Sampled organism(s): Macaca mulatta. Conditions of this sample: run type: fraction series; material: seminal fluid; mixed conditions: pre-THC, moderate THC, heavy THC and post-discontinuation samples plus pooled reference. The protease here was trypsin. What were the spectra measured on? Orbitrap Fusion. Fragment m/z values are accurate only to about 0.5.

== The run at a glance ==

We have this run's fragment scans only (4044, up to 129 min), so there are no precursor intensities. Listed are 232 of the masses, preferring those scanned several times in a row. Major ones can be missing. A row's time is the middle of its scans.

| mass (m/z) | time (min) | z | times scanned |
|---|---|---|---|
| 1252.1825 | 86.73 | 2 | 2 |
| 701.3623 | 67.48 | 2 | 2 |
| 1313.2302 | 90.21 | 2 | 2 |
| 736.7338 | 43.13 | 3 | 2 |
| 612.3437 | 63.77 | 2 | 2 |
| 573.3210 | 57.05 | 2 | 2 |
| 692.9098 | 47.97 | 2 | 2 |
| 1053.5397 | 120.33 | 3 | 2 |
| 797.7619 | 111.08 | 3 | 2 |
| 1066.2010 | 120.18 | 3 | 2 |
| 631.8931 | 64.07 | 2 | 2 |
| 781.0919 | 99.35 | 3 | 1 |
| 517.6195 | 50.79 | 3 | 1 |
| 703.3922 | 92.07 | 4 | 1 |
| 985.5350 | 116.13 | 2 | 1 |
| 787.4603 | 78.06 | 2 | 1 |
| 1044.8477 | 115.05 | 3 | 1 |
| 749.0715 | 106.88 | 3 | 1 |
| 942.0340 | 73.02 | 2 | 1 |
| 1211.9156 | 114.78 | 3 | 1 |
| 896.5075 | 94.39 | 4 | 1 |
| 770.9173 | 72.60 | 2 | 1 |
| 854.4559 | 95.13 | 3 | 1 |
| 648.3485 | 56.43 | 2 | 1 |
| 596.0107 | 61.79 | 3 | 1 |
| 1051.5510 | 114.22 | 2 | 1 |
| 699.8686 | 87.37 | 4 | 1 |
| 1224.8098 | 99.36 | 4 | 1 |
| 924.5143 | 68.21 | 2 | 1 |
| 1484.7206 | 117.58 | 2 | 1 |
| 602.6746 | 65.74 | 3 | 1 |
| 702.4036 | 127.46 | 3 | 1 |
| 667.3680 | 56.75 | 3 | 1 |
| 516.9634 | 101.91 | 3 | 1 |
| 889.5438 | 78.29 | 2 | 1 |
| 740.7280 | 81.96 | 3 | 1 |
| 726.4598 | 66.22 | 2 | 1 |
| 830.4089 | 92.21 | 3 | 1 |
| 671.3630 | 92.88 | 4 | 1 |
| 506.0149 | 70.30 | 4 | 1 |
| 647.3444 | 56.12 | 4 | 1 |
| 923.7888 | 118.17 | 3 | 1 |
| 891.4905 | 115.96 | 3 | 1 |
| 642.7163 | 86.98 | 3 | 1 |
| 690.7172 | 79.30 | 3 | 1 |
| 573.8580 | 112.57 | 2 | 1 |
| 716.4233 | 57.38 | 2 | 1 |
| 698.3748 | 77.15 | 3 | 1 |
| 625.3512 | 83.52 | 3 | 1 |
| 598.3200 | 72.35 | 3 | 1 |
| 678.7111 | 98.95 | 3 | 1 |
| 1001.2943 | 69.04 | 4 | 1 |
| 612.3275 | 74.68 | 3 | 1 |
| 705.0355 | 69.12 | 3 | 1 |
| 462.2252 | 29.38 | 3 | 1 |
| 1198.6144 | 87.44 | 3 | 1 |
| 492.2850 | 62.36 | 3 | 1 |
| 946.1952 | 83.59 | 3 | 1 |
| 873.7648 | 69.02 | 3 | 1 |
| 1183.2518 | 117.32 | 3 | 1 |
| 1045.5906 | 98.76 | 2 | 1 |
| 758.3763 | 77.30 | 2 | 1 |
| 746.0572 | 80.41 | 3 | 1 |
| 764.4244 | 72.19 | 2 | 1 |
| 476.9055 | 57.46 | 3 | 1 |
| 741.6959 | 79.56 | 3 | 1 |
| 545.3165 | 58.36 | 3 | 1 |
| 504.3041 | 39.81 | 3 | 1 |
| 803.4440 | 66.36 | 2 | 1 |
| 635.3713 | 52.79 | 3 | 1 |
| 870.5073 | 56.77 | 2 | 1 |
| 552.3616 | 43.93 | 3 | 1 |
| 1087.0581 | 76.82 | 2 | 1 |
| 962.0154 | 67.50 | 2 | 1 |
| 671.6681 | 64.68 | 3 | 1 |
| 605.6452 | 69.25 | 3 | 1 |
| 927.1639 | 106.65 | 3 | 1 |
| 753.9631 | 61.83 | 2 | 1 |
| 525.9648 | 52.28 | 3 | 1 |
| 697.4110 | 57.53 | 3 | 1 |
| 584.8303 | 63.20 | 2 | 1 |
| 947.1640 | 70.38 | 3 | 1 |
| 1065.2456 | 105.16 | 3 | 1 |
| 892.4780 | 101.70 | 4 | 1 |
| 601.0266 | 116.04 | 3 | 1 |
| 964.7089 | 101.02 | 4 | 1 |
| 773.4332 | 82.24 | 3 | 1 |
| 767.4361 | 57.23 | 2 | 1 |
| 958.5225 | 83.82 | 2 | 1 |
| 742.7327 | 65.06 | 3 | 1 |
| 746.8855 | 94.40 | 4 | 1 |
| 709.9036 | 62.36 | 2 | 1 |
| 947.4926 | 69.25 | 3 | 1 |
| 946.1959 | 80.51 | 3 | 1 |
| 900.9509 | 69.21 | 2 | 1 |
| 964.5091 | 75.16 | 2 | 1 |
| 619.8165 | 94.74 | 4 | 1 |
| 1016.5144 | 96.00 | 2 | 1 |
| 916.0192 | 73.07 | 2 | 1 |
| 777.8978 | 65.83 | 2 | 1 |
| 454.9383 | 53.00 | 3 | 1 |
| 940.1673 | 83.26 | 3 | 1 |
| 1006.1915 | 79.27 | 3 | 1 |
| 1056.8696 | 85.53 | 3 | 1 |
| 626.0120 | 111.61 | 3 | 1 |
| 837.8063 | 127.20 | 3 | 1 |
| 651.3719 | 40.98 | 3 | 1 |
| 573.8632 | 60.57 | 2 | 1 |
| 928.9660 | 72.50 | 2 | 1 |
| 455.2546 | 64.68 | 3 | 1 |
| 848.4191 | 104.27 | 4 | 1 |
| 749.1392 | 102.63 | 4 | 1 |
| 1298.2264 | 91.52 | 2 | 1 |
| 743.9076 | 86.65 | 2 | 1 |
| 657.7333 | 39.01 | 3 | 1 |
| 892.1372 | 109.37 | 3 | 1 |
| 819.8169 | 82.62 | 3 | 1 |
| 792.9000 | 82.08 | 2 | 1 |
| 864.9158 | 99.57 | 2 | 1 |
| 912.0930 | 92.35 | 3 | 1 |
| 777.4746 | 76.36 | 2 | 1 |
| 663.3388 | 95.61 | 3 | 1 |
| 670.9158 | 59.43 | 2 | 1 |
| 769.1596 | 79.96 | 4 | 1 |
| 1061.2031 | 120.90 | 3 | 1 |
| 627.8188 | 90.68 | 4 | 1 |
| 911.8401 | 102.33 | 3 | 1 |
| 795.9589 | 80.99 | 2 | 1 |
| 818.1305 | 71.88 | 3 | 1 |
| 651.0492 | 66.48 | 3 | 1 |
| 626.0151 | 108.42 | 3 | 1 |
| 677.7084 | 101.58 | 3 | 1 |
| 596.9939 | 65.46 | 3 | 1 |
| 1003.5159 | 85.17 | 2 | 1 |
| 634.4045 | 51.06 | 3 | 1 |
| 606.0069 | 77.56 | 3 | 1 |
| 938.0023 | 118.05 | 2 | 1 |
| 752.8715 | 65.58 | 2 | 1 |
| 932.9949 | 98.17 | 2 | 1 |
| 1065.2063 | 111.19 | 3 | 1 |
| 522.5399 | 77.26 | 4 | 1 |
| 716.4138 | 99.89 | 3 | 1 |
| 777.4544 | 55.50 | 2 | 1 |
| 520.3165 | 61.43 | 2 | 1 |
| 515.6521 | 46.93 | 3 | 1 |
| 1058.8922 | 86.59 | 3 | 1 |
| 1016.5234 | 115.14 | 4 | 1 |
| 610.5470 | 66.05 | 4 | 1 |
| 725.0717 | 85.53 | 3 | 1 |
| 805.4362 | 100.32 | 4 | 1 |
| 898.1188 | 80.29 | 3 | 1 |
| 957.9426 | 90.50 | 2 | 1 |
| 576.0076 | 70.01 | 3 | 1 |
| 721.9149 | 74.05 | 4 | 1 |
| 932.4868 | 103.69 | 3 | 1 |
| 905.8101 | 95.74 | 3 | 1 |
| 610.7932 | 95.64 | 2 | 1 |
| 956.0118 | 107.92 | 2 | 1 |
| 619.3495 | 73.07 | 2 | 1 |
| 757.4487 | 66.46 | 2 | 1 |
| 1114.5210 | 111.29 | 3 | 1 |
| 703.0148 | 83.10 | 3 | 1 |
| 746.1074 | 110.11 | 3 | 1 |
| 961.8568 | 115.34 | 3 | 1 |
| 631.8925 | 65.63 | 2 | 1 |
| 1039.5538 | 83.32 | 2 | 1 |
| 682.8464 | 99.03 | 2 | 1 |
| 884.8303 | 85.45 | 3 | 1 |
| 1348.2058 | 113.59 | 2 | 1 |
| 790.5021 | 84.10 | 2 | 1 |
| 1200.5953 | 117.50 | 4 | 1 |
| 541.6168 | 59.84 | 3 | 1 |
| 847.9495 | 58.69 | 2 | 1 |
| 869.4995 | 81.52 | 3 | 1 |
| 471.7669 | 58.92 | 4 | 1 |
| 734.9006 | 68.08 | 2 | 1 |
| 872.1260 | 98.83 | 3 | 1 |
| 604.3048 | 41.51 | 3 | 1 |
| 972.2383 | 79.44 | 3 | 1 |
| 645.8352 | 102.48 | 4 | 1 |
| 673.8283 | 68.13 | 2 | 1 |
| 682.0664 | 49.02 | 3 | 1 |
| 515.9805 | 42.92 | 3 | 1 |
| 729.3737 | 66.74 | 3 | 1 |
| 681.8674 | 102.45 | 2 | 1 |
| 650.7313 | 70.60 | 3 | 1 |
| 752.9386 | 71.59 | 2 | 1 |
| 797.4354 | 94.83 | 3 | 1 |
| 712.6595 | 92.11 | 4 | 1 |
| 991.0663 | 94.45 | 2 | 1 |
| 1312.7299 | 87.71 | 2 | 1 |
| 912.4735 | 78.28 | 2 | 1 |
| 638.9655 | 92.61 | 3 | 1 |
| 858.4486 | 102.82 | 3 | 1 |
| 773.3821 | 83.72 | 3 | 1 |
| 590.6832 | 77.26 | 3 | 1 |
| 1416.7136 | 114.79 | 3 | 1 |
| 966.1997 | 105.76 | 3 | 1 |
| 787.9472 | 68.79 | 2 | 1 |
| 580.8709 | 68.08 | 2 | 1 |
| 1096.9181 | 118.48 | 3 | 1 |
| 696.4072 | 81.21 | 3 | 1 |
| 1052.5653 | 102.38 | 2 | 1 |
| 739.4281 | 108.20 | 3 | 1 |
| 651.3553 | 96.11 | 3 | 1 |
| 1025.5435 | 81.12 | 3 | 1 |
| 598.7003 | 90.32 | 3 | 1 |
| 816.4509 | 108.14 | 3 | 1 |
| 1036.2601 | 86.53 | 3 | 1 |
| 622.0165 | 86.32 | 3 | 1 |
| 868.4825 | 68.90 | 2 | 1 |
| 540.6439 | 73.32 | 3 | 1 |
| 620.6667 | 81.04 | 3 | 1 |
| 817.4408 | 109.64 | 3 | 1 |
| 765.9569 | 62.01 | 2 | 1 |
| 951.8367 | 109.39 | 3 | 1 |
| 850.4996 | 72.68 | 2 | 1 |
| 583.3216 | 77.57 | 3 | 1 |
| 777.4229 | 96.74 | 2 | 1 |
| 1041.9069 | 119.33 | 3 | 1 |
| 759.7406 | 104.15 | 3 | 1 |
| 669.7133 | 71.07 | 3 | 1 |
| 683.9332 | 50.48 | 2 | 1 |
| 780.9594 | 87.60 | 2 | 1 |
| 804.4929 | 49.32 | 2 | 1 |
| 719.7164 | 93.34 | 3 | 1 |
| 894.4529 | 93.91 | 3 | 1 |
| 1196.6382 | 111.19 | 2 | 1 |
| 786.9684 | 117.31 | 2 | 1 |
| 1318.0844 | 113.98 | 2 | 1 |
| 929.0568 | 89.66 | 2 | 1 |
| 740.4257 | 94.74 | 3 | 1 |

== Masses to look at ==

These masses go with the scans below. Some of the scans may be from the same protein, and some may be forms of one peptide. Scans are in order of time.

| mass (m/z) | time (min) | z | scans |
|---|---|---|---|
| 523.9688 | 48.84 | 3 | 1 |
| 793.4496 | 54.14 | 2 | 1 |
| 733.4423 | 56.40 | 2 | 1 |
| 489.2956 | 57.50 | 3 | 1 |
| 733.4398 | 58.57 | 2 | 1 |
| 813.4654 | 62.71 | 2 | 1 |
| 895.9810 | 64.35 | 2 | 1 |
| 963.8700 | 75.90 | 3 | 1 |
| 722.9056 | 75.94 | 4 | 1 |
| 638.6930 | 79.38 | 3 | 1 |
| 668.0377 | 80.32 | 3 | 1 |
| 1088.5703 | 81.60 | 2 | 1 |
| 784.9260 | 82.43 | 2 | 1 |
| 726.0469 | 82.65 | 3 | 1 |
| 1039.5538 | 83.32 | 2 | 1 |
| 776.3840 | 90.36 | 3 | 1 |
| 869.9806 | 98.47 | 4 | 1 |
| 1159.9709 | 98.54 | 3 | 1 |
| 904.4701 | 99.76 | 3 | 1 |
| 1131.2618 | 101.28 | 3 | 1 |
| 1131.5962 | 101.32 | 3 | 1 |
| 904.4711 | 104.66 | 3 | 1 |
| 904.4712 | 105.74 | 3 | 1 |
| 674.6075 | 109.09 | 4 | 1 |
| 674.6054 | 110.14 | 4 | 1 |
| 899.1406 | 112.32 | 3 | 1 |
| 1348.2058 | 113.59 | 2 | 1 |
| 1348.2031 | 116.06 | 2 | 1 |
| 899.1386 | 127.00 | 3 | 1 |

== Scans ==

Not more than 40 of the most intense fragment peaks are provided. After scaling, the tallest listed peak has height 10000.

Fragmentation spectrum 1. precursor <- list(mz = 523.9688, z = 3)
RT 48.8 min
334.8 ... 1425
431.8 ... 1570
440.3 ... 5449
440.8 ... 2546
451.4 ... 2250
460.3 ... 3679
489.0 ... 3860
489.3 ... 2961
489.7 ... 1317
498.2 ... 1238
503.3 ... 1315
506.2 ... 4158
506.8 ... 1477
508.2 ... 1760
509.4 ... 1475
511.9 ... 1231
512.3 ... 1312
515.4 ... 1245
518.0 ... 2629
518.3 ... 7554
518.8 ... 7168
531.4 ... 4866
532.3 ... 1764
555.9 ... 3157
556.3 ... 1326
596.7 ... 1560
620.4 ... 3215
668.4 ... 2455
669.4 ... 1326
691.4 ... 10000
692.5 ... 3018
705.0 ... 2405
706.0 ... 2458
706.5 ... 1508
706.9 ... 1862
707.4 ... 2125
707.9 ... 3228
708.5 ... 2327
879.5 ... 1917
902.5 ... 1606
Top hit: [+304.2071]-LAMAPNHAVVSR, probability 99%
Assignments:
- 460.3: y4
- 531.4: y5 +A
- 668.4: y6 +H
- 334.8: y6^2
- 879.5: y8 +PN
- 440.3: y8^2
- 489.3: b2 +[+304.2071]-LA
- 620.4: b3 +M
- 691.4: b4 +A
- 902.5: b6 +PN
- 555.9: b8^2 +HA
- 518.3: prec-18^3
- 532.3: y5 isotope
- 669.4: y6 isotope
- 692.5: b4 isotope

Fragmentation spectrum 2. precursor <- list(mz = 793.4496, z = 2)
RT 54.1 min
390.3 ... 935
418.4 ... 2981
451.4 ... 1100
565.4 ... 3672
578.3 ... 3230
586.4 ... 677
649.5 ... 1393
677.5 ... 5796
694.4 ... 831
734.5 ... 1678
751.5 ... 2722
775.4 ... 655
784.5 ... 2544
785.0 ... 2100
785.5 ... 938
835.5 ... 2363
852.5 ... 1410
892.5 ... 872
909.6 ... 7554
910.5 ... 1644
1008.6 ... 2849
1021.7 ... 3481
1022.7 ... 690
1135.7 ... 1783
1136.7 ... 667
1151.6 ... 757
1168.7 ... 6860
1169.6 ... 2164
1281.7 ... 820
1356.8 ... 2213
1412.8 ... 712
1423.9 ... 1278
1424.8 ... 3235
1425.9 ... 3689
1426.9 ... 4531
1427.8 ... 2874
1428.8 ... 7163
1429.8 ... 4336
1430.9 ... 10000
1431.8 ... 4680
Top hit: [+304.2071]-LC[+57.0215]VGTGENK[+304.2071], probability 99%
Assignments:
- 451.4: y1 +K[+304.2071]
- 565.4: y2 +N
- 694.4: y3 +E
- 751.5: y4 +G
- 852.5: y5 +T
- 909.6: y6 +G
- 1008.6: y7 +V
- 1168.7: y8 +C[+57.0215]
- 418.4: b1 +[+304.2071]-L
- 578.3: b2 +C[+57.0215]
- 677.5: b3 +V
- 734.5: b4 +G
- 835.5: b5 +T
- 892.5: b6 +G
- 1021.7: b7 +E
- 1135.7: b8 +N
- 1151.6: y8-17
- 390.3: a1
- 649.5: a3
- 784.5: prec-18^2
- 910.5: y6 isotope
- 1022.7: b7 isotope
- 1136.7: b8 isotope
- 1169.6: y8 isotope

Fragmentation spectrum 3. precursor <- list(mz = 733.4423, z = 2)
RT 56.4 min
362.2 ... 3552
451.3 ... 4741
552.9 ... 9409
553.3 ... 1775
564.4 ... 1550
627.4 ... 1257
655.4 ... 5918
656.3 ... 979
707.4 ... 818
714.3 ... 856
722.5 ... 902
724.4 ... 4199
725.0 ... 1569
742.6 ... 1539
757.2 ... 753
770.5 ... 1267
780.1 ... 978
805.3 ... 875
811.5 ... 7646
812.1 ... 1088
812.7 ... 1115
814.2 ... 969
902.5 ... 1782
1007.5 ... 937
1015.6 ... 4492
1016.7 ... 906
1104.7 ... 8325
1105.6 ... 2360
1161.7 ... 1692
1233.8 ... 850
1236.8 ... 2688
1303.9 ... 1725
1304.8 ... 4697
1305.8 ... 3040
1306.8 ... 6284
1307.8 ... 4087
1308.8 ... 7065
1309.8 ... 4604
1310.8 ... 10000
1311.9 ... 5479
Top hit: [+304.2071]-GPPVSC[+57.0215]IK[+304.2071], probability 99%
Assignments:
- 451.3: y1 +K[+304.2071]
- 564.4: y2 +I
- 811.5: y4 +SC[+57.0215]
- 1007.5: y6 +PV
- 1104.7: y7 +P
- 552.9: y7^2
- 362.2: b1 +[+304.2071]-G
- 655.4: b4 +PPV
- 742.6: b5 +S
- 902.5: b6 +C[+57.0215]
- 1015.6: b7 +I
- 707.4: y3-17
- 627.4: a4
- 656.3: b4 isotope
- 1016.7: b7 isotope
- 1105.6: y7 isotope

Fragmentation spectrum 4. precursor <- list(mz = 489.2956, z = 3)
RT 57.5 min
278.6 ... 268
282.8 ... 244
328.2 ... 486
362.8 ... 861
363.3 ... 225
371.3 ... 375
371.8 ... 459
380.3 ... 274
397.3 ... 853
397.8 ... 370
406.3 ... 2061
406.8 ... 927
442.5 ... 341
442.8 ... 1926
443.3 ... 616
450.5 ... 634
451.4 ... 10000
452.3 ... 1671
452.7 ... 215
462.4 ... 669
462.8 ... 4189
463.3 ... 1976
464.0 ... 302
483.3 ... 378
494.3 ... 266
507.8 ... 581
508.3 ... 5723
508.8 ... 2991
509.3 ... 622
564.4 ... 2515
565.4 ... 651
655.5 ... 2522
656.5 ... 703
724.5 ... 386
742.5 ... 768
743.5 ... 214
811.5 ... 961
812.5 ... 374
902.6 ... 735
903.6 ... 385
The same neutral mass as scan 3, at another charge. The peaks in common include scan 3's b4, b5, b6, y1, y2 and y4.
Top hit: [+304.2071]-GPPVSC[+57.0215]IK[+304.2071], probability 99%
Assignments:
- 451.4: y1 +K[+304.2071]
- 564.4: y2 +I
- 282.8: y2^2
- 811.5: y4 +SC[+57.0215]
- 406.3: y4^2
- 655.5: b4
- 328.2: b4^2
- 742.5: b5 +S
- 371.8: b5^2
- 902.6: b6 +C[+57.0215]
- 508.3: b7^2 +I
- 397.3: y4-18^2
- 442.8: b6-18^2
- 362.8: y3^2 or b5-18^2
- 452.3: y1 isotope
- 565.4: y2 isotope
- 656.5: b4 isotope
- 743.5: b5 isotope
- 812.5: y4 isotope
- 903.6: b6 isotope

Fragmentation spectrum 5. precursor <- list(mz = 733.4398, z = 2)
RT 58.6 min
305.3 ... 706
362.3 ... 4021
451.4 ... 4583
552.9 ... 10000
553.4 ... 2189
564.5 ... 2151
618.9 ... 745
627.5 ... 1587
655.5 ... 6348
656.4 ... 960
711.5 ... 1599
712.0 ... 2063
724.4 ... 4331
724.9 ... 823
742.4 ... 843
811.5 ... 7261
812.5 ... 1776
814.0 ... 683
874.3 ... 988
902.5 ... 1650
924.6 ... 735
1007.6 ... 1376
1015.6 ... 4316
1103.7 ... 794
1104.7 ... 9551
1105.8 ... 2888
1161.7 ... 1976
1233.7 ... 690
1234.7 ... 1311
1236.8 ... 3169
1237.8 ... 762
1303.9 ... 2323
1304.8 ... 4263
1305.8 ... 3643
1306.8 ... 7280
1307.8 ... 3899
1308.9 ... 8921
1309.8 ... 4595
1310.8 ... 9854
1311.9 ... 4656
The same neutral mass as scan 4, at another charge. Recurring here: that scan's b4, b5, b6, y1, y2 and y4.
Top hit: [+304.2071]-GPPVSC[+57.0215]IK[+304.2071], probability 99%
Assignments:
- 451.4: y1 +K[+304.2071]
- 564.5: y2 +I
- 811.5: y4 +SC[+57.0215]
- 1007.6: y6 +PV
- 1104.7: y7 +P
- 552.9: y7^2
- 362.3: b1 +[+304.2071]-G
- 655.5: b4 +PPV
- 742.4: b5 +S
- 902.5: b6 +C[+57.0215]
- 1015.6: b7 +I
- 627.5: a4
- 656.4: b4 isotope
- 812.5: y4 isotope
- 1105.8: y7 isotope

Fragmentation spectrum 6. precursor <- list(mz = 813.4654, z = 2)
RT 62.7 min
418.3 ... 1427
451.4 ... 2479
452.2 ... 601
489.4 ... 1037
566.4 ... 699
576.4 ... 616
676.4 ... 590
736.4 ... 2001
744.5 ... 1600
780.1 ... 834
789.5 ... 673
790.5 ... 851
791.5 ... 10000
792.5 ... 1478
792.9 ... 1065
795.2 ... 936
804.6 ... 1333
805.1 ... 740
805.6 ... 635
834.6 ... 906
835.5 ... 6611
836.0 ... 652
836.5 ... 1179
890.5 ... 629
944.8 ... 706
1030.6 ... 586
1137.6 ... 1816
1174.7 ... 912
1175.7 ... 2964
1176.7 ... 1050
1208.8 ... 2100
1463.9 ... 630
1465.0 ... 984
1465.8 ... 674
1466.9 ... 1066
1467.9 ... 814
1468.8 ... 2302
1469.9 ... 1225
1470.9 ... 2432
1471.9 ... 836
Top hit: [+304.2071]-LASC[+57.0215]VPGADK[+304.2071], probability 99%
Assignments:
- 451.4: y1 +K[+304.2071]
- 566.4: y2 +D
- 791.5: y5 +PGA
- 890.5: y6 +V
- 1137.6: y8 +SC[+57.0215]
- 1208.8: y9 +A
- 418.3: b1 +[+304.2071]-L
- 489.4: b2 +A
- 576.4: b3 +S
- 736.4: b4 +C[+57.0215]
- 835.5: b5 +V
- 1175.7: b9
- 676.4: y4-18
- 804.6: prec-18^2
- 792.5: y5 isotope
- 1176.7: b9 isotope

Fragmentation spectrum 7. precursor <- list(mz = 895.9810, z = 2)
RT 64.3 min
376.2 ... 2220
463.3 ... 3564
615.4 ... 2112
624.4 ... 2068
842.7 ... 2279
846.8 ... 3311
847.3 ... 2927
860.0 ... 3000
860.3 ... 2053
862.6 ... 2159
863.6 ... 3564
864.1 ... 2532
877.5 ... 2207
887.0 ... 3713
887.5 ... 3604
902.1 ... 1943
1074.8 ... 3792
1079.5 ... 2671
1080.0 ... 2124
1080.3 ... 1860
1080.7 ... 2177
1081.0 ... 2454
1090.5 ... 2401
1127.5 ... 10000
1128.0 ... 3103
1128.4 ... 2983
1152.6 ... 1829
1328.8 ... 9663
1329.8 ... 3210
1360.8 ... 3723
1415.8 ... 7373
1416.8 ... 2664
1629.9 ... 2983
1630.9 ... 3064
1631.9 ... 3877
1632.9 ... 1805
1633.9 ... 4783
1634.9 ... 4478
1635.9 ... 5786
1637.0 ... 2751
Top hit: [+304.2071]-ASPTNC[+57.0215]IQAIAANR, probability 90%
Assignments:
- 615.4: y6
- 1328.8: y12
- 1415.8: y13 +S
- 376.2: b1 +[+304.2071]-A
- 463.3: b2 +S
- 1360.8: b10
- 887.0: prec-18^2
- 1329.8: y12 isotope
- 1416.8: y13 isotope

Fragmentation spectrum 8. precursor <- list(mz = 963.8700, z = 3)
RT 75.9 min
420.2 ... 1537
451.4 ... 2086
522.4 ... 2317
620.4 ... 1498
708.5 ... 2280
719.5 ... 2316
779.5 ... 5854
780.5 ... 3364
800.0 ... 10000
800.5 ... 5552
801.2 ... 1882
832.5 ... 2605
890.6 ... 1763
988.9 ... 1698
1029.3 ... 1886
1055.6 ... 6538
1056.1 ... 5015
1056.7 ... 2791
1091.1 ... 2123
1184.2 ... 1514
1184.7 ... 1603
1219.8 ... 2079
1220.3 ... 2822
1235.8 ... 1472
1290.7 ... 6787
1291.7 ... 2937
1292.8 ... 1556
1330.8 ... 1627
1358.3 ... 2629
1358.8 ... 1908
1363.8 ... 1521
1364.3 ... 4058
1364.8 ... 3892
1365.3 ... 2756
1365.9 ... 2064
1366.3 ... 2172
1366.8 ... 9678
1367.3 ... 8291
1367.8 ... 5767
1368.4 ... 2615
Top hit: [+304.2071]-DVTVLQNTDGK[+304.2071]NTDAWAK[+304.2071] selected as M+1, probability 85%; [+304.2071]-DVTVLQNTDGK[+304.2071]N[+0.9840]TDAWAK[+304.2071], probability 5%
A deamidated peptide is hard to tell from a heavier isotope of the unmodified one.
Assignments for the first candidate:
- 451.4: y1 +K[+304.2071]
- 522.4: y2 +A
- 708.5: y3 +W
- 779.5: y4 +A
- 800.0: y9^2
- 1029.3: y13^2
- 420.2: b1 +[+304.2071]-D
- 620.4: b3 +VT
- 719.5: b4 +V
- 832.5: b5 +L
- 1290.7: b9
- 890.6: b11^2 +GK[+304.2071]
- 1055.6: b14^2 +NTD
- 1091.1: b15^2 +A
- 1184.2: b16^2 +W
- 1219.8: b17^2 +A
- 780.5: y4 isotope
- 1291.7: b9 isotope

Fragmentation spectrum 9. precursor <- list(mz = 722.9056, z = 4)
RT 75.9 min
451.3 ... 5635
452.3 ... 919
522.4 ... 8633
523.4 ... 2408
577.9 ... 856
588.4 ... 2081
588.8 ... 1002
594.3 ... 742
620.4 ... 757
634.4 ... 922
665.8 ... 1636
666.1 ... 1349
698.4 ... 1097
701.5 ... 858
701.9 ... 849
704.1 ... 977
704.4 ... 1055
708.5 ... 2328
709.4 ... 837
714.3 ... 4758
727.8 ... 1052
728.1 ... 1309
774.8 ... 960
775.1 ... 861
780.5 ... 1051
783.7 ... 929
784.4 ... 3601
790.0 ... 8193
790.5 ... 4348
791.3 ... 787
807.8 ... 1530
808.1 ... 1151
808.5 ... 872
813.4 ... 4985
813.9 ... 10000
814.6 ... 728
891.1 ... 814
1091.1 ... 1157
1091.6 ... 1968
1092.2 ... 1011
Top hit: [+304.2071]-DVTVLQNTDGK[+304.2071]NTDAWAK[+304.2071], probability 90%
Assignments:
- 451.3: y1 +K[+304.2071]
- 522.4: y2 +A
- 708.5: y3 +W
- 620.4: b3 +[+304.2071]-DVT
- 1091.1: b15^2
- 701.5: b4-18
- 452.3: y1 isotope
- 523.4: y2 isotope
- 709.4: y3 isotope

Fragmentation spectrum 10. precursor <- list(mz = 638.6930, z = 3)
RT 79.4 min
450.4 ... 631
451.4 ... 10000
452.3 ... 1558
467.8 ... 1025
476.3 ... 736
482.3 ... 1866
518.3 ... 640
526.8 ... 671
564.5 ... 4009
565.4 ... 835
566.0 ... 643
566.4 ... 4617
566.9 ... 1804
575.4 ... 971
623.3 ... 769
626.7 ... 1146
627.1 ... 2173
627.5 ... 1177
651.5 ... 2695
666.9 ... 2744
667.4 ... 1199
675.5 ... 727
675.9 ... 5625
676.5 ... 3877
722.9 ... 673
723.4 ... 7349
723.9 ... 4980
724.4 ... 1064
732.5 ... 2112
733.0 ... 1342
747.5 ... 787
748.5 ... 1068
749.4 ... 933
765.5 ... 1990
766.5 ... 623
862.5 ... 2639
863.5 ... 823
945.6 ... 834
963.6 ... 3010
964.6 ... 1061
Top hit: [+304.2071]-NSDAGLTWNSLK[+304.2071], probability 99%
Assignments:
- 451.4: y1 +K[+304.2071]
- 564.5: y2 +L
- 651.5: y3 +S
- 765.5: y4 +N
- 476.3: y5^2 +W
- 526.8: y6^2 +T
- 862.5: b6
- 963.6: b7 +T
- 482.3: b7^2
- 575.4: b8^2 +W
- 675.9: b10^2 +NS
- 747.5: y4-18
- 945.6: b7-18
- 566.4: b8-18^2
- 623.3: b9-18^2
- 666.9: b10-18^2
- 723.4: b11-18^2
- 732.5: b11^2 or b5-17
- 748.5: y11^2 or y4-17
- 452.3: y1 isotope
- 565.4: y2 isotope
- 766.5: y4 isotope
- 863.5: b6 isotope
- 964.6: b7 isotope

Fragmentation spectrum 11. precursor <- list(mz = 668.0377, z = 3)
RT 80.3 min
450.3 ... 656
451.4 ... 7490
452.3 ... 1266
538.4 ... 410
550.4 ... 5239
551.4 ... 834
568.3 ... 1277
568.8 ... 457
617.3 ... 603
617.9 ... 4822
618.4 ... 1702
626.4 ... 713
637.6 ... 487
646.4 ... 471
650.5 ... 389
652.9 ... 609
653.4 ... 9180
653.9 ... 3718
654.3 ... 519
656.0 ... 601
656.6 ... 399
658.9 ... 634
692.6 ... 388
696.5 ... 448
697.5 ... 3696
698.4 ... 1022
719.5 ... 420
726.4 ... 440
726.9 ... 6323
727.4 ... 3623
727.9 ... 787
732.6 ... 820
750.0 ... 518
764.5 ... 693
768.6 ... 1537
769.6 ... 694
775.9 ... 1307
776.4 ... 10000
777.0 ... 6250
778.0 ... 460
Top hit: [+304.2071]-C[+57.0215]LAENAGDVAFVK[+304.2071], probability 99%
Assignments:
- 451.4: y1 +K[+304.2071]
- 550.4: y2 +V
- 697.5: y3 +F
- 768.6: y4 +A
- 568.3: b8^2
- 617.9: b9^2 +V
- 653.4: b10^2 +A
- 726.9: b11^2 +F
- 776.4: b12^2 +V
- 452.3: y1 isotope
- 551.4: y2 isotope
- 698.4: y3 isotope

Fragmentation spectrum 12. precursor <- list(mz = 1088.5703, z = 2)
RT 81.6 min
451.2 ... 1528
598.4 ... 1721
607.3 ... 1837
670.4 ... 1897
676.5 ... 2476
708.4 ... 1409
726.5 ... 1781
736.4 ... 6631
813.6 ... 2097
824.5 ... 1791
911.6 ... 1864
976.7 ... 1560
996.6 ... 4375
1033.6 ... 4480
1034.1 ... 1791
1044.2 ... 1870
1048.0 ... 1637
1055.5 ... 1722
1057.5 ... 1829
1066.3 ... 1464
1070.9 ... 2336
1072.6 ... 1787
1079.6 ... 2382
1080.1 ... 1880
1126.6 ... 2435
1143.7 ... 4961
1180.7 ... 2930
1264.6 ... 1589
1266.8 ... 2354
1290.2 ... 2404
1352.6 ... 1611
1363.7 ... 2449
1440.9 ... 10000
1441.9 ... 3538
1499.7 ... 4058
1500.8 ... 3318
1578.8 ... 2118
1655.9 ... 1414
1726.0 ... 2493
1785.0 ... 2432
Top hit: [+304.2071]-SSQEPYFGYSGAFK[+304.2071], probability 99%
Assignments:
- 598.4: y2 +FK[+304.2071]
- 726.5: y4 +GA
- 813.6: y5 +S
- 976.7: y6 +Y
- 1033.6: y7 +G
- 1180.7: y8 +F
- 1440.9: y10 +PY
- 1785.0: y13 +SQE
- 607.3: b3 +[+304.2071]-SSQ
- 736.4: b4 +E
- 996.6: b6 +PY
- 1143.7: b7 +F
- 1363.7: b9 +GY
- 1578.8: b12 +SGA
- 1726.0: b13 +F
- 1126.6: b7-17
- 708.4: a4 or y4-18
- 1079.6: prec-18^2
- 1441.9: y10 isotope

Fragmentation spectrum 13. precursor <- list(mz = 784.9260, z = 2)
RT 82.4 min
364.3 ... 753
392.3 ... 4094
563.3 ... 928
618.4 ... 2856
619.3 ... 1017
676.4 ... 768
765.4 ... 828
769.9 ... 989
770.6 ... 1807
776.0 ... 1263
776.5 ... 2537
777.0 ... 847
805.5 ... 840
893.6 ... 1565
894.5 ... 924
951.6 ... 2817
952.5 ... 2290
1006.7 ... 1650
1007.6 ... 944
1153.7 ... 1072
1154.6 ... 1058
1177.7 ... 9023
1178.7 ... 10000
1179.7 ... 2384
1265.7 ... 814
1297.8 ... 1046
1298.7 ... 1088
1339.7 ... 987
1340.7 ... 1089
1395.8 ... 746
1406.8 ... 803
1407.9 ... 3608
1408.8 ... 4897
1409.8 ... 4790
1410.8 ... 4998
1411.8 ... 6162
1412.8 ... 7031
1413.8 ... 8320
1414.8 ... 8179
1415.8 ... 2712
Top hit: [+304.2071]-SPEFQLFGSPR, probability 99%
Assignments:
- 563.3: y5
- 676.4: y6 +L
- 951.6: y8 +FQ
- 1177.7: y10 +PE
- 392.3: b1 +[+304.2071]-S
- 618.4: b3 +PE
- 765.4: b4 +F
- 893.6: b5 +Q
- 1006.7: b6 +L
- 1153.7: b7 +F
- 1297.8: b9 +GS
- 364.3: a1
- 776.0: prec-18^2
- 619.3: b3 isotope
- 894.5: b5 isotope
- 1007.6: b6 isotope

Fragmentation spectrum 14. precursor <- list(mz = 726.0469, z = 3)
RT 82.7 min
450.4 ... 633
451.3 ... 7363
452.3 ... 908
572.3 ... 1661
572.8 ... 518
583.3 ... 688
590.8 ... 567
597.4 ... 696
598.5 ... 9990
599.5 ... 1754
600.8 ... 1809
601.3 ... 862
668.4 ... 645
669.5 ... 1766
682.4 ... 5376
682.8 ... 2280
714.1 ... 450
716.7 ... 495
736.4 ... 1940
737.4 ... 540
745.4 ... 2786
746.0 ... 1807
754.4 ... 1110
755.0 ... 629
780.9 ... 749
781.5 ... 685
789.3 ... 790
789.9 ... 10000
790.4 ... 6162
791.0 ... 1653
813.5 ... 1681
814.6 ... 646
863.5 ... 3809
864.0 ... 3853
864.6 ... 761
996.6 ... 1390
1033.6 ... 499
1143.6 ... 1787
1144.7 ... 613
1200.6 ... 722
Same neutral mass as scan 12, at another charge. The peaks in common include scan 12's b4, b6, b7, y2, y5 and y7.
Top hit: [+304.2071]-SSQEPYFGYSGAFK[+304.2071], probability 99%
Assignments:
- 598.5: y2 +FK[+304.2071]
- 669.5: y3 +A
- 813.5: y5 +SG
- 1033.6: y7 +GY
- 590.8: y8^2 +F
- 736.4: b4
- 996.6: b6 +PY
- 1143.6: b7 +F
- 572.3: b7^2
- 1200.6: b8 +G
- 600.8: b8^2
- 682.4: b9^2 +Y
- 754.4: b11^2 +SG
- 789.9: b12^2 +A
- 863.5: b13^2 +F
- 745.4: b11-18^2
- 780.9: b12-18^2
- 451.3: y1 or a2
- 599.5: y2 isotope
- 737.4: b4 isotope
- 814.6: y5 isotope
- 1144.7: b7 isotope

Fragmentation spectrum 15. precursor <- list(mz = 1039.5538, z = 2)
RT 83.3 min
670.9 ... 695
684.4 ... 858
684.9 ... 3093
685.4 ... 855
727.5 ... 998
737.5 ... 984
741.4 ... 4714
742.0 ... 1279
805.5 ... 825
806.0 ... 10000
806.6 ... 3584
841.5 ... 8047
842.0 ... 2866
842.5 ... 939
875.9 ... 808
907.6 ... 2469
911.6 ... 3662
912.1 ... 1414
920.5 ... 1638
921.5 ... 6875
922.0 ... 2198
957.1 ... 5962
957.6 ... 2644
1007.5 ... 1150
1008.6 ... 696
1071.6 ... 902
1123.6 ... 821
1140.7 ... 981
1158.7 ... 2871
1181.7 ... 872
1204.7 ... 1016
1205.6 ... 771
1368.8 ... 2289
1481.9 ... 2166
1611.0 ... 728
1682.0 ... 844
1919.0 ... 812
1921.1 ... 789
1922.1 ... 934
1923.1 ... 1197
Top hit: [+304.2071]-K[+304.2071]C[+57.0215]SSSPLLEAC[+57.0215]AF, probability 99%
Assignments:
- 920.5: y8
- 1007.5: y9 +S
- 1181.7: y11 +SS
- 737.5: b1 +[+304.2071]-K[+304.2071]
- 1071.6: b4 +C[+57.0215]SS
- 1158.7: b5 +S
- 1368.8: b7 +PL
- 684.9: b7^2
- 1481.9: b8 +L
- 741.4: b8^2
- 1611.0: b9 +E
- 806.0: b9^2
- 1682.0: b10 +A
- 841.5: b10^2
- 921.5: b11^2 +C[+57.0215]
- 957.1: b12^2 +A
- 805.5: y7-18
- 1140.7: b5-18
- 1008.6: y9 isotope

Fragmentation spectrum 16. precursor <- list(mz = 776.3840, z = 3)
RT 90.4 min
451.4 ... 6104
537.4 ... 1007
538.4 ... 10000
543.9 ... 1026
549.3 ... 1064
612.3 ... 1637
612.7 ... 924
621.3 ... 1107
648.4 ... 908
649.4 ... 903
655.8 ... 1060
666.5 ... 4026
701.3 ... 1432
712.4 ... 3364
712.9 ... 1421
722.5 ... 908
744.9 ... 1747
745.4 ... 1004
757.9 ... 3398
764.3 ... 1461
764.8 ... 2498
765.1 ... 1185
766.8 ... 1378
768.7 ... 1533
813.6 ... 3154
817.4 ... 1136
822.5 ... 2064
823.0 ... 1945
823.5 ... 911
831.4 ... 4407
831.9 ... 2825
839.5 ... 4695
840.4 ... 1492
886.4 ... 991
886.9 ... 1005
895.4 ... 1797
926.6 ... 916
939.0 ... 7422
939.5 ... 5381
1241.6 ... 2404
Top hit: [+304.2071]-N[+0.9840]GSDC[+57.0215]PGTFC[+57.0215]LFQSK[+304.2071], probability 95%
Assignments:
- 451.4: y1 +K[+304.2071]
- 538.4: y2 +S
- 666.5: y3 +Q
- 813.6: y4 +F
- 926.6: y5 +L
- 543.9: y6^2 +C[+57.0215]
- 744.9: y10^2
- 839.5: b5
- 1241.6: b9
- 621.3: b9^2
- 701.3: b10^2 +C[+57.0215]
- 757.9: b11^2 +L
- 831.4: b12^2 +F
- 895.4: b13^2 +Q
- 939.0: b14^2 +S
- 648.4: y3-18
- 822.5: b12-18^2 or b5-17
- 840.4: b5 isotope

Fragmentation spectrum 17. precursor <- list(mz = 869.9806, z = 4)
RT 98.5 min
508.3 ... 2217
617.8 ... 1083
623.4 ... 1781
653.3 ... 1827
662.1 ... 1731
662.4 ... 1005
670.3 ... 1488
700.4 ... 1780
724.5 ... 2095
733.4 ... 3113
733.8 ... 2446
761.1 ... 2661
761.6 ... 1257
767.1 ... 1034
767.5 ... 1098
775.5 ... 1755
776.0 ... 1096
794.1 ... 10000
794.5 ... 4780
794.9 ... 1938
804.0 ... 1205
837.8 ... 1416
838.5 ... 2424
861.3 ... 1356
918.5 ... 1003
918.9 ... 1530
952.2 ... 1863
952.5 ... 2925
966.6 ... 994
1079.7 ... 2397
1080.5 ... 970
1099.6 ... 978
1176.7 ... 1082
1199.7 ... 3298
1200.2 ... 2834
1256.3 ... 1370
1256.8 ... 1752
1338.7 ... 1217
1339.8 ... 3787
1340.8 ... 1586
Top hit: [+304.2071]-C[+57.0215]LAENAGDVAFVK[+304.2071]DVTVLQNTDGK[+304.2071], probability 90%
Assignments:
- 508.3: y2 +GK[+304.2071]
- 623.4: y3 +D
- 724.5: y4 +T
- 838.5: y5 +N
- 966.6: y6 +Q
- 1079.7: y7 +L
- 1099.6: b15^2
- 1199.7: b17^2 +TV
- 1256.3: b18^2 +L
- 767.5: b12-18^2
- 1080.5: y7 isotope

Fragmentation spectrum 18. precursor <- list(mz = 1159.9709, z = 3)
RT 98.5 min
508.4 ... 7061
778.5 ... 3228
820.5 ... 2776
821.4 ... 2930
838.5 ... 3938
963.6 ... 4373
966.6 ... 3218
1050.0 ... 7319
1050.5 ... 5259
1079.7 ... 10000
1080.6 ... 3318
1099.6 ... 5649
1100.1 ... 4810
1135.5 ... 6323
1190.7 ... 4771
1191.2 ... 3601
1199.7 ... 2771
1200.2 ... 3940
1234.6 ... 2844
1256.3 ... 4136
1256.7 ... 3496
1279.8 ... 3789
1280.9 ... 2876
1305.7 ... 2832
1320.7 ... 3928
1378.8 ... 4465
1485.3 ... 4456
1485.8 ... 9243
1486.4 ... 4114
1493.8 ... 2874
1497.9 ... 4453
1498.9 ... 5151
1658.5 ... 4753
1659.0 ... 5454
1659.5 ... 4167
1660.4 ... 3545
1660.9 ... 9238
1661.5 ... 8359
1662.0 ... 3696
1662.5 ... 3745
Top hit: [+304.2071]-C[+57.0215]LAENAGDVAFVK[+304.2071]DVTVLQNTDGK[+304.2071] selected as M+1, probability 99%
Assignments:
- 508.4: y2 +GK[+304.2071]
- 838.5: y5 +NTD
- 966.6: y6 +Q
- 1079.7: y7 +L
- 1279.8: y9 +TV
- 1378.8: y10 +V
- 1493.8: y11 +D
- 963.6: y12^2 +K[+304.2071]
- 778.5: b4
- 1135.5: b8
- 1234.6: b9 +V
- 1305.7: b10 +A
- 1050.0: b14^2
- 1099.6: b15^2 +V
- 1199.7: b17^2 +TV
- 1256.3: b18^2 +L
- 1320.7: b19^2 +Q
- 1485.3: b22^2 +NTD
- 820.5: y5-18
- 821.4: y5-17
- 1080.6: y7 isotope
- 1280.9: y9 isotope

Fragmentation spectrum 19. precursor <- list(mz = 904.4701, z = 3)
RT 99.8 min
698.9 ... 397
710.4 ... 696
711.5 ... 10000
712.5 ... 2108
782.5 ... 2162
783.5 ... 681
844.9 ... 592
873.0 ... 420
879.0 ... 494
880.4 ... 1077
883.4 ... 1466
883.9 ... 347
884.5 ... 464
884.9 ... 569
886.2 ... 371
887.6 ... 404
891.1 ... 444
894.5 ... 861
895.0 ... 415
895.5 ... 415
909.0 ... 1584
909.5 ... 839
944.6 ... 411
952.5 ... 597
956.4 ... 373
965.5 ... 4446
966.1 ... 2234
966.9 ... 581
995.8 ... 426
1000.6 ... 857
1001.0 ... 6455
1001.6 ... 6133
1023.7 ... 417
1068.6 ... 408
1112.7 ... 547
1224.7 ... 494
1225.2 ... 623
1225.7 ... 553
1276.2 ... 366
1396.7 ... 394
Top hit: [+304.2071]-ADAM[+15.9949]TLDGGLMYEAGLAPYK[+304.2071], probability 70%; [+304.2071]-ADAMTLDGGLM[+15.9949]YEAGLAPYK[+304.2071], probability 20%
The fragments leave the site open.
Assignments for the first candidate:
- 711.5: y3 +PYK[+304.2071]
- 782.5: y4 +A
- 952.5: y6 +GL
- 1023.7: y7 +A
- 895.0: y14^2
- 1396.7: b11
- 698.9: b11^2
- 844.9: b13^2 +YE
- 880.4: b14^2 +A
- 909.0: b15^2 +G
- 965.5: b16^2 +L
- 1001.0: b17^2 +A
- 712.5: y3 isotope
- 783.5: y4 isotope

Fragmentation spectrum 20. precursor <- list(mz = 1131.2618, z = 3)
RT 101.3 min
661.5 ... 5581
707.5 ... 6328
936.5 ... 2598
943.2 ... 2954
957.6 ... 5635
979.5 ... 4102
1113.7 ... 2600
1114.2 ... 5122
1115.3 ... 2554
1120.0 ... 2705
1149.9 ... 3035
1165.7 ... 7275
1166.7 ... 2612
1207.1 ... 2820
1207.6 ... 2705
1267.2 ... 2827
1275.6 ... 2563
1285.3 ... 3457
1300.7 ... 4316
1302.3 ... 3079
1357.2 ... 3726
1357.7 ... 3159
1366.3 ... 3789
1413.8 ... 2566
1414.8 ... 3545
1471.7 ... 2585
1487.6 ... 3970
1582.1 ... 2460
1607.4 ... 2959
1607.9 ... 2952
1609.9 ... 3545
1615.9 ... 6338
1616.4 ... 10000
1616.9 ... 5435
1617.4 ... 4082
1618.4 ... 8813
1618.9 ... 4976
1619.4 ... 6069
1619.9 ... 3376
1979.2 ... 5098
Top hit: [+304.2071]-LNFNGEGEPEELMVDNWRPAQPLK[+304.2071], probability 99%
Assignments:
- 661.5: y3 +PLK[+304.2071]
- 957.6: y6 +PAQ
- 1113.7: y7 +R
- 1413.8: y9 +NW
- 707.5: y9^2
- 936.5: y13^2
- 1114.2: y16^2 +PEE
- 1207.1: y18^2 +GE
- 1357.2: y21^2 +NGE
- 1487.6: y23^2 +NF
- 979.5: b6
- 1165.7: b8 +GE
- 1979.2: b15
- 1302.3: b20^2
- 1366.3: b21^2 +Q
- 1414.8: b22^2 +P
- 1471.7: b23^2 +L
- 1166.7: b8 isotope

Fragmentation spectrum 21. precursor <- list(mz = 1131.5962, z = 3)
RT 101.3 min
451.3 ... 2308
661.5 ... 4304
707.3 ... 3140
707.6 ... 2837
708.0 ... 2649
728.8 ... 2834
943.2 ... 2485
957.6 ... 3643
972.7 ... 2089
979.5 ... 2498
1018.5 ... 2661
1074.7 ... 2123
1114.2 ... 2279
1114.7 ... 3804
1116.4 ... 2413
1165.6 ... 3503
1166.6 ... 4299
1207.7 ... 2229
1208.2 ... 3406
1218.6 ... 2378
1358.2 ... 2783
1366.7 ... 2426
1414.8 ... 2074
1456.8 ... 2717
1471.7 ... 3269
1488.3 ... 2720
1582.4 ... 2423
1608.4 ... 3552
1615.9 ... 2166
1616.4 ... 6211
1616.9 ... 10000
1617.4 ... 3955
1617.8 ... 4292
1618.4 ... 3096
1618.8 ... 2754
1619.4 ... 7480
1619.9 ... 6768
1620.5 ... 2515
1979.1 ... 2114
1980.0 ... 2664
Top hit: [+304.2071]-LNFNGEGEPEELMVDN[+0.9840]WRPAQPLK[+304.2071], probability 35%; anything else, probability 65%
Assignments:
- 451.3: y1 +K[+304.2071]
- 661.5: y3 +PL
- 957.6: y6 +PAQ
- 1414.8: y9 +N[+0.9840]WR
- 708.0: y9^2
- 1114.7: y16^2
- 1207.7: y18^2 +GE
- 1488.3: y23^2
- 979.5: b6
- 1165.6: b8 +GE
- 1979.1: b15
- 1218.6: b18^2 +N[+0.9840]WR
- 1366.7: b21^2 +PAQ
- 1471.7: b23^2 +PL
- 1018.5: b7-18
- 1615.9: b12-18
- 1980.0: b15 isotope

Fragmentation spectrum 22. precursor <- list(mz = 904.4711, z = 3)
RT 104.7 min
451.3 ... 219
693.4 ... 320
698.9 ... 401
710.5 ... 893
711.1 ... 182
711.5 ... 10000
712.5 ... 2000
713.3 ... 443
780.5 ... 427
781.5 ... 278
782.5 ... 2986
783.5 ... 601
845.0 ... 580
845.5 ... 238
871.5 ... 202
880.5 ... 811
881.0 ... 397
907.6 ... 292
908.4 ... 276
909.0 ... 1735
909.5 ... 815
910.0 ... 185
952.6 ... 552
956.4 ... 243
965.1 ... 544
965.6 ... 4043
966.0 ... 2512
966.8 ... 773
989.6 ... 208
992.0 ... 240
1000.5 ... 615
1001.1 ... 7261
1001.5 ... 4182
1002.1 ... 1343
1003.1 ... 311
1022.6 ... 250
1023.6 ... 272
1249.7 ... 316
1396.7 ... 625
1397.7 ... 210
Top hit: [+304.2071]-ADAMTLDGGLM[+15.9949]YEAGLAPYK[+304.2071], probability 99%
Assignments:
- 451.3: y1 +K[+304.2071]
- 711.5: y3 +PY
- 782.5: y4 +A
- 952.6: y6 +GL
- 1023.6: y7 +A
- 693.4: b4
- 907.6: b6 +TL
- 1022.6: b7 +D
- 1249.7: b10 +GGL
- 1396.7: b11 +M[+15.9949]
- 698.9: b11^2
- 780.5: b12^2 +Y
- 845.0: b13^2 +E
- 880.5: b14^2 +A
- 909.0: b15^2 +G
- 965.6: b16^2 +L
- 1001.1: b17^2 +A
- 871.5: b14-18^2
- 992.0: b17-18^2
- 712.5: y3 isotope
- 783.5: y4 isotope
- 1397.7: b11 isotope

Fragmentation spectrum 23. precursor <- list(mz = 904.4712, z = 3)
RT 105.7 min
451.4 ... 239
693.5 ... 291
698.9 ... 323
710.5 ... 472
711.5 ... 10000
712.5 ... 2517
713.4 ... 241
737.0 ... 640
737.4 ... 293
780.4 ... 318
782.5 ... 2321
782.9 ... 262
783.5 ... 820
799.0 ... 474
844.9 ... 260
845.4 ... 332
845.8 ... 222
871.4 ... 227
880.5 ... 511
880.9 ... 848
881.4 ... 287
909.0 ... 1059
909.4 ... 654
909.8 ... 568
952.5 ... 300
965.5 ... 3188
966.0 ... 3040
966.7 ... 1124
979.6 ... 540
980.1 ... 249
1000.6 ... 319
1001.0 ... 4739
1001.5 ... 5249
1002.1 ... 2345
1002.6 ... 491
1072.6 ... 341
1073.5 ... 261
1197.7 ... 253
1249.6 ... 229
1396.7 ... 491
Same precursor as scan 22. Recurring here: scan 22's b14^2, b15^2, b16^2, b17^2, y1, y3, y4 and y6.
Top hit: [+304.2071]-ADAMTLDGGLM[+15.9949]YEAGLAPYK[+304.2071], probability 85%; [+304.2071]-ADAM[+15.9949]TLDGGLMYEAGLAPYK[+304.2071], probability 5%
The fragments leave the site open.
Assignments for the first candidate:
- 451.4: y1 +K[+304.2071]
- 711.5: y3 +PY
- 782.5: y4 +A
- 952.5: y6 +GL
- 1249.6: b10
- 1396.7: b11 +M[+15.9949]
- 698.9: b11^2
- 780.4: b12^2 +Y
- 844.9: b13^2 +E
- 880.5: b14^2 +A
- 909.0: b15^2 +G
- 965.5: b16^2 +L
- 1001.0: b17^2 +A
- 712.5: y3 isotope

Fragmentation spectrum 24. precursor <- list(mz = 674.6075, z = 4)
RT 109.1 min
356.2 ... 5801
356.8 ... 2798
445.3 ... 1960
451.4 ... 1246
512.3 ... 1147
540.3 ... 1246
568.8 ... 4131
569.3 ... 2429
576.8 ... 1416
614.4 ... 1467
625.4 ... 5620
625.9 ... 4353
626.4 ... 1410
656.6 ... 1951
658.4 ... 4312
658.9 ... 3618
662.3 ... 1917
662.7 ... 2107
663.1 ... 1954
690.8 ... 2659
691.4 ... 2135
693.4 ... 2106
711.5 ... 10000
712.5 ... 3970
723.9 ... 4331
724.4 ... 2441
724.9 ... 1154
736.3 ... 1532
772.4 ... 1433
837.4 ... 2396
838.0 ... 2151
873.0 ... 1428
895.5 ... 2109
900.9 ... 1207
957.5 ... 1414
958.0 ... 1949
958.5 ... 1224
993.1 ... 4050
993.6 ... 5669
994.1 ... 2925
Compared with scan 22, the neutral mass is about 15.99 Da lighter. Recurring here: scan 22's b4, y1 and y3. Shifted by that mass, divided by the ion's charge: scan 22's b11^2 to 690.8, b12^2 to 772.4, b15^2 to 900.9, b16^2 to 958.0, b17^2 to 993.1.
Top hit: [+304.2071]-ADAMTLDGGLMYEAGLAPYK[+304.2071], probability 99%
Assignments:
- 451.4: y1 +K[+304.2071]
- 614.4: y2 +Y
- 711.5: y3 +P
- 356.2: y3^2
- 895.5: y5 +LA
- 576.8: y8^2 +EAG
- 658.4: y9^2 +Y
- 723.9: y10^2 +M
- 693.4: b4
- 625.4: b10^2
- 690.8: b11^2 +M
- 772.4: b12^2 +Y
- 900.9: b15^2 +EAG
- 958.0: b16^2 +L
- 993.1: b17^2 +A
- 712.5: y3 isotope

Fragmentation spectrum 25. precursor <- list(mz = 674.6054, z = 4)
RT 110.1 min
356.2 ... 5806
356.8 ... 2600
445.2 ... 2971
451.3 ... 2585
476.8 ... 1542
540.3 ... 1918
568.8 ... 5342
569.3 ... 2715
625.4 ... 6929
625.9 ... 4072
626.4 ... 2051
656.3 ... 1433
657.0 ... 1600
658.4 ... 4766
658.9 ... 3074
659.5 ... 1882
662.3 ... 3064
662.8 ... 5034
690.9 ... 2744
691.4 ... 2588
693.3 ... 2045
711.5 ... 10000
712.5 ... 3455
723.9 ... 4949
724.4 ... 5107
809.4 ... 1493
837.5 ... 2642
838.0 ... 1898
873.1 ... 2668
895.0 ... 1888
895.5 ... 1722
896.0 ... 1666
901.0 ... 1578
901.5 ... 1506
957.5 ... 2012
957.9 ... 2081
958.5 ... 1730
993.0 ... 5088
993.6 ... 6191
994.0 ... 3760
Same precursor as scan 24. Shared peaks include that scan's b16^2, b17^2, y1, y3, y3^2, y5, y9^2 and y10^2.
Top hit: [+304.2071]-ADAMTLDGGLMYEAGLAPYK[+304.2071], probability 90%
Assignments:
- 451.3: y1 +K[+304.2071]
- 711.5: y3 +PY
- 356.2: y3^2
- 895.5: y5 +LA
- 476.8: y6^2 +G
- 658.4: y9^2 +YEA
- 723.9: y10^2 +M
- 895.0: y14^2
- 693.3: b4
- 625.4: b10^2
- 690.9: b11^2 +M
- 901.0: b15^2
- 957.9: b16^2 +L
- 993.0: b17^2 +A
- 712.5: y3 isotope

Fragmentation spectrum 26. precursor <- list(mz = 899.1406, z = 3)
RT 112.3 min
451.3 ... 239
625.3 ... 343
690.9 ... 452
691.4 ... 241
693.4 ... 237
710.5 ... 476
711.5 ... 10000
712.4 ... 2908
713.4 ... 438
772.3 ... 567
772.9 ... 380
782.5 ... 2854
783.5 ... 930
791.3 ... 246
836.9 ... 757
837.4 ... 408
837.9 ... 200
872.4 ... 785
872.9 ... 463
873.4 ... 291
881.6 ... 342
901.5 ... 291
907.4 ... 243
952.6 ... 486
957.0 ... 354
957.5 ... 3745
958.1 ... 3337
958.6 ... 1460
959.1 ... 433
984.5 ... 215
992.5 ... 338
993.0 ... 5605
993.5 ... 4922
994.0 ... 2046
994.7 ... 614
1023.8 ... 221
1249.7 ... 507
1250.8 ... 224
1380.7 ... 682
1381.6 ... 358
Same neutral mass as scan 24, at another charge, but 3 min later. Shared peaks include scan 24's b10^2, b11^2, b16^2, b17^2, y1 and y3.
Top hit: [+304.2071]-ADAMTLDGGLMYEAGLAPYK[+304.2071], probability 99%
Assignments:
- 451.3: y1 +K[+304.2071]
- 711.5: y3 +PY
- 782.5: y4 +A
- 952.6: y6 +GL
- 907.4: b6
- 1249.7: b10
- 625.3: b10^2
- 1380.7: b11 +M
- 690.9: b11^2
- 836.9: b13^2 +YE
- 872.4: b14^2 +A
- 957.5: b16^2 +GL
- 993.0: b17^2 +A
- 712.4: y3 isotope
- 783.5: y4 isotope
- 1250.8: b10 isotope
- 1381.6: b11 isotope

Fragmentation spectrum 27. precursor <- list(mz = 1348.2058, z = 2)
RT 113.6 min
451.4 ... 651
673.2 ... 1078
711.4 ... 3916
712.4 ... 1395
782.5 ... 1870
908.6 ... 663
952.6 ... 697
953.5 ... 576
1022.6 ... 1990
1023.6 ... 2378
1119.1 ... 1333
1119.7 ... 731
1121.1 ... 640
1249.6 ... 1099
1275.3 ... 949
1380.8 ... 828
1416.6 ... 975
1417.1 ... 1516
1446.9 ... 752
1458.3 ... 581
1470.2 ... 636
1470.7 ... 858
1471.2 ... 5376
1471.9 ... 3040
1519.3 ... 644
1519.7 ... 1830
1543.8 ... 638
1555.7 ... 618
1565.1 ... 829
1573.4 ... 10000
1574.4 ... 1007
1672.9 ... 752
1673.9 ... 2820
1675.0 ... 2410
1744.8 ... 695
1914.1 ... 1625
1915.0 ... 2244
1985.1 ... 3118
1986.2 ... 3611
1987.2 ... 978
The same neutral mass as scan 26, in a different charge state. The peaks in common include that scan's b10, b11, y1, y3, y4 and y6.
Top hit: [+304.2071]-ADAMTLDGGLMYEAGLAPYK[+304.2071], probability 90%
Assignments:
- 451.4: y1 +K[+304.2071]
- 711.4: y3 +PY
- 782.5: y4 +A
- 952.6: y6 +GL
- 1023.6: y7 +A
- 1446.9: y10 +MYE
- 1673.9: y13 +GGL
- 1022.6: b7
- 1249.6: b10 +GGL
- 1380.8: b11 +M
- 1543.8: b12 +Y
- 1672.9: b13 +E
- 1914.1: b16 +AGL
- 1985.1: b17 +A
- 712.4: y3 isotope
- 1675.0: y13 isotope
- 1915.0: b16 isotope
- 1986.2: b17 isotope

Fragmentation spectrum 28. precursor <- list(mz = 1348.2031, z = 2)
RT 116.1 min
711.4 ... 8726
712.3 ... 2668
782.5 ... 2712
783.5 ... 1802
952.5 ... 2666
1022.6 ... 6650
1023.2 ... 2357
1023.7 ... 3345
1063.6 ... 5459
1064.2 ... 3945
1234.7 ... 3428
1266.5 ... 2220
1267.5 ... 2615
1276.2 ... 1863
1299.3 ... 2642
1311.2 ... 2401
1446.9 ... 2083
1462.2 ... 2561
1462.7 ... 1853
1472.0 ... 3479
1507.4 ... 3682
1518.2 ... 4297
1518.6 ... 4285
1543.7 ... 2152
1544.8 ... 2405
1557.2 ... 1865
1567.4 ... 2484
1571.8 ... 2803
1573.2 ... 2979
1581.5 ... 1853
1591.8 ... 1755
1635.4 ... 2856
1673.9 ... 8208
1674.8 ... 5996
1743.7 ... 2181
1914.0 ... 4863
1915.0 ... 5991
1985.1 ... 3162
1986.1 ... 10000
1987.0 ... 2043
Same precursor as scan 27, but 2 min later. Recurring here: that scan's b16, b17, y3, y4, y6, y7, y10 and y13.
Top hit: [+304.2071]-ADAMTLDGGLMYEAGLAPYK[+304.2071], probability 90%
Assignments:
- 711.4: y3 +PYK[+304.2071]
- 782.5: y4 +A
- 952.5: y6 +GL
- 1023.7: y7 +A
- 1446.9: y10 +MYE
- 1673.9: y13 +GGL
- 1022.6: b7
- 1543.7: b12
- 1743.7: b14 +EA
- 1914.0: b16 +GL
- 1985.1: b17 +A
- 712.3: y3 isotope
- 1544.8: b12 isotope
- 1674.8: y13 isotope
- 1915.0: b16 isotope

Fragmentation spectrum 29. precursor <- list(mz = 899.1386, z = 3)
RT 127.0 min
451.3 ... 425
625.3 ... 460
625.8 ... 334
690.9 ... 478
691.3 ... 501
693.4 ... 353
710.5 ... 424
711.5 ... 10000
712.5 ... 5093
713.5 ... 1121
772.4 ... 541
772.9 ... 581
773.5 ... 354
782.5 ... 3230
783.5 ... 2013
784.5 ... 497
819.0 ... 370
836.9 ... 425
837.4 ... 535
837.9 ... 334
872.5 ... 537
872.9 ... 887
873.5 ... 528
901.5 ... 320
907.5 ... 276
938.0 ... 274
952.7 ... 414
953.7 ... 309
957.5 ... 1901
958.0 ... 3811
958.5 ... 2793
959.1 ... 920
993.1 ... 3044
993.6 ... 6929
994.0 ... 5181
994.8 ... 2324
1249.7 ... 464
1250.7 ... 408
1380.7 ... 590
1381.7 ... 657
The same neutral mass as scan 25, in a different charge state, but 17 min later. Recurring here: scan 25's b4, b10^2, b11^2, b16^2, b17^2, y1 and y3.
Top hit: [+304.2071]-ADAMTLDGGLMYEAGLAPYK[+304.2071], probability 90%
Assignments:
- 451.3: y1 +K[+304.2071]
- 711.5: y3 +PY
- 782.5: y4 +A
- 952.7: y6 +GL
- 693.4: b4
- 907.5: b6 +TL
- 1249.7: b10
- 625.3: b10^2
- 1380.7: b11 +M
- 690.9: b11^2
- 772.4: b12^2 +Y
- 836.9: b13^2 +E
- 872.5: b14^2 +A
- 957.5: b16^2 +GL
- 993.1: b17^2 +A
- 712.5: y3 isotope
- 783.5: y4 isotope
- 953.7: y6 isotope
- 1250.7: b10 isotope

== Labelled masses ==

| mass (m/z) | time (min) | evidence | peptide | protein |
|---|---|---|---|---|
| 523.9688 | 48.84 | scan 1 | [+304.2071]-LAMAPNHAVVSR | LTF |
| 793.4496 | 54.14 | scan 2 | [+304.2071]-LC[+57.0215]VGTGENK[+304.2071] | LTF |
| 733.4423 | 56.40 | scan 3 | [+304.2071]-GPPVSC[+57.0215]IK[+304.2071] | LTF |
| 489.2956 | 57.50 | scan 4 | [+304.2071]-GPPVSC[+57.0215]IK[+304.2071] | LTF |
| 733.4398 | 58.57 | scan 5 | [+304.2071]-GPPVSC[+57.0215]IK[+304.2071] | LTF |
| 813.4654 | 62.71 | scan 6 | [+304.2071]-LASC[+57.0215]VPGADK[+304.2071] | LTF |
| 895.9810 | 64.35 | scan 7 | [+304.2071]-ASPTNC[+57.0215]IQAIAANR | LTF |
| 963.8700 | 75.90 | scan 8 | [+304.2071]-DVTVLQNTDGK[+304.2071]NTDAWAK[+304.2071] selected as M+1 | LTF |
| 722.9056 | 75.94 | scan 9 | [+304.2071]-DVTVLQNTDGK[+304.2071]NTDAWAK[+304.2071] | LTF |
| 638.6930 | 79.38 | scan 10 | [+304.2071]-NSDAGLTWNSLK[+304.2071] | LTF |
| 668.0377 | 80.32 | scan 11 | [+304.2071]-C[+57.0215]LAENAGDVAFVK[+304.2071] | LTF |
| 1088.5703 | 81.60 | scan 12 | [+304.2071]-SSQEPYFGYSGAFK[+304.2071] | LTF |
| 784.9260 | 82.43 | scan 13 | [+304.2071]-SPEFQLFGSPR | LTF |
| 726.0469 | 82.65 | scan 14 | [+304.2071]-SSQEPYFGYSGAFK[+304.2071] | LTF |
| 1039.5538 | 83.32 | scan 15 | [+304.2071]-K[+304.2071]C[+57.0215]SSSPLLEAC[+57.0215]AF | LTF |
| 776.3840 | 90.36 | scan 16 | [+304.2071]-N[+0.9840]GSDC[+57.0215]PGTFC[+57.0215]LFQSK[+304.2071] | LTF |
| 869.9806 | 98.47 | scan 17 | [+304.2071]-C[+57.0215]LAENAGDVAFVK[+304.2071]DVTVLQNTDGK[+304.2071] | LTF |
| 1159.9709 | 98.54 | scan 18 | [+304.2071]-C[+57.0215]LAENAGDVAFVK[+304.2071]DVTVLQNTDGK[+304.2071] selected as M+1 | LTF |
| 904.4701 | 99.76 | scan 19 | [+304.2071]-ADAM[+15.9949]TLDGGLMYEAGLAPYK[+304.2071] (site uncertain) | LTF |
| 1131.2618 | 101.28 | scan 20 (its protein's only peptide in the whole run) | [+304.2071]-LNFNGEGEPEELMVDNWRPAQPLK[+304.2071] | CA2 (rests on one peptide) |
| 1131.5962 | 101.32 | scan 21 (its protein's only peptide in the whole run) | [+304.2071]-LNFNGEGEPEELMVDN[+0.9840]WRPAQPLK[+304.2071] (only a guess) | CA2, if the peptide is right (rests on one peptide) |
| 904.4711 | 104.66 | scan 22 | [+304.2071]-ADAMTLDGGLM[+15.9949]YEAGLAPYK[+304.2071] | LTF |
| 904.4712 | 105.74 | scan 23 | [+304.2071]-ADAMTLDGGLM[+15.9949]YEAGLAPYK[+304.2071] (site uncertain) | LTF |
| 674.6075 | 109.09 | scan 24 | [+304.2071]-ADAMTLDGGLMYEAGLAPYK[+304.2071] | LTF |
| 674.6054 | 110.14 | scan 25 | [+304.2071]-ADAMTLDGGLMYEAGLAPYK[+304.2071] | LTF |
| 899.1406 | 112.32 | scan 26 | [+304.2071]-ADAMTLDGGLMYEAGLAPYK[+304.2071] | LTF |
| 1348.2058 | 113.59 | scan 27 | [+304.2071]-ADAMTLDGGLMYEAGLAPYK[+304.2071] | LTF |
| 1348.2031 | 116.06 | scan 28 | [+304.2071]-ADAMTLDGGLMYEAGLAPYK[+304.2071] | LTF |
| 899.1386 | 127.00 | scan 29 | [+304.2071]-ADAMTLDGGLMYEAGLAPYK[+304.2071] | LTF |

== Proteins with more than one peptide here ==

- Scans 1, 2, 3, 4, 5, 6, 7, 8, 9, 10, 11, 12, 13, 14, 15, 16, 17, 18, 19, 22, 23, 24, 25, 26, 27, 28 and 29: 14 peptides of Lactotransferrin (LTF, F7BYZ5). These scans cover residues 50-57, 59-92, 173-182, 191-199, 203-216, 339-349, 499-510, 590-620, 647-658, 679-693 and 732-744 of its 747 residues.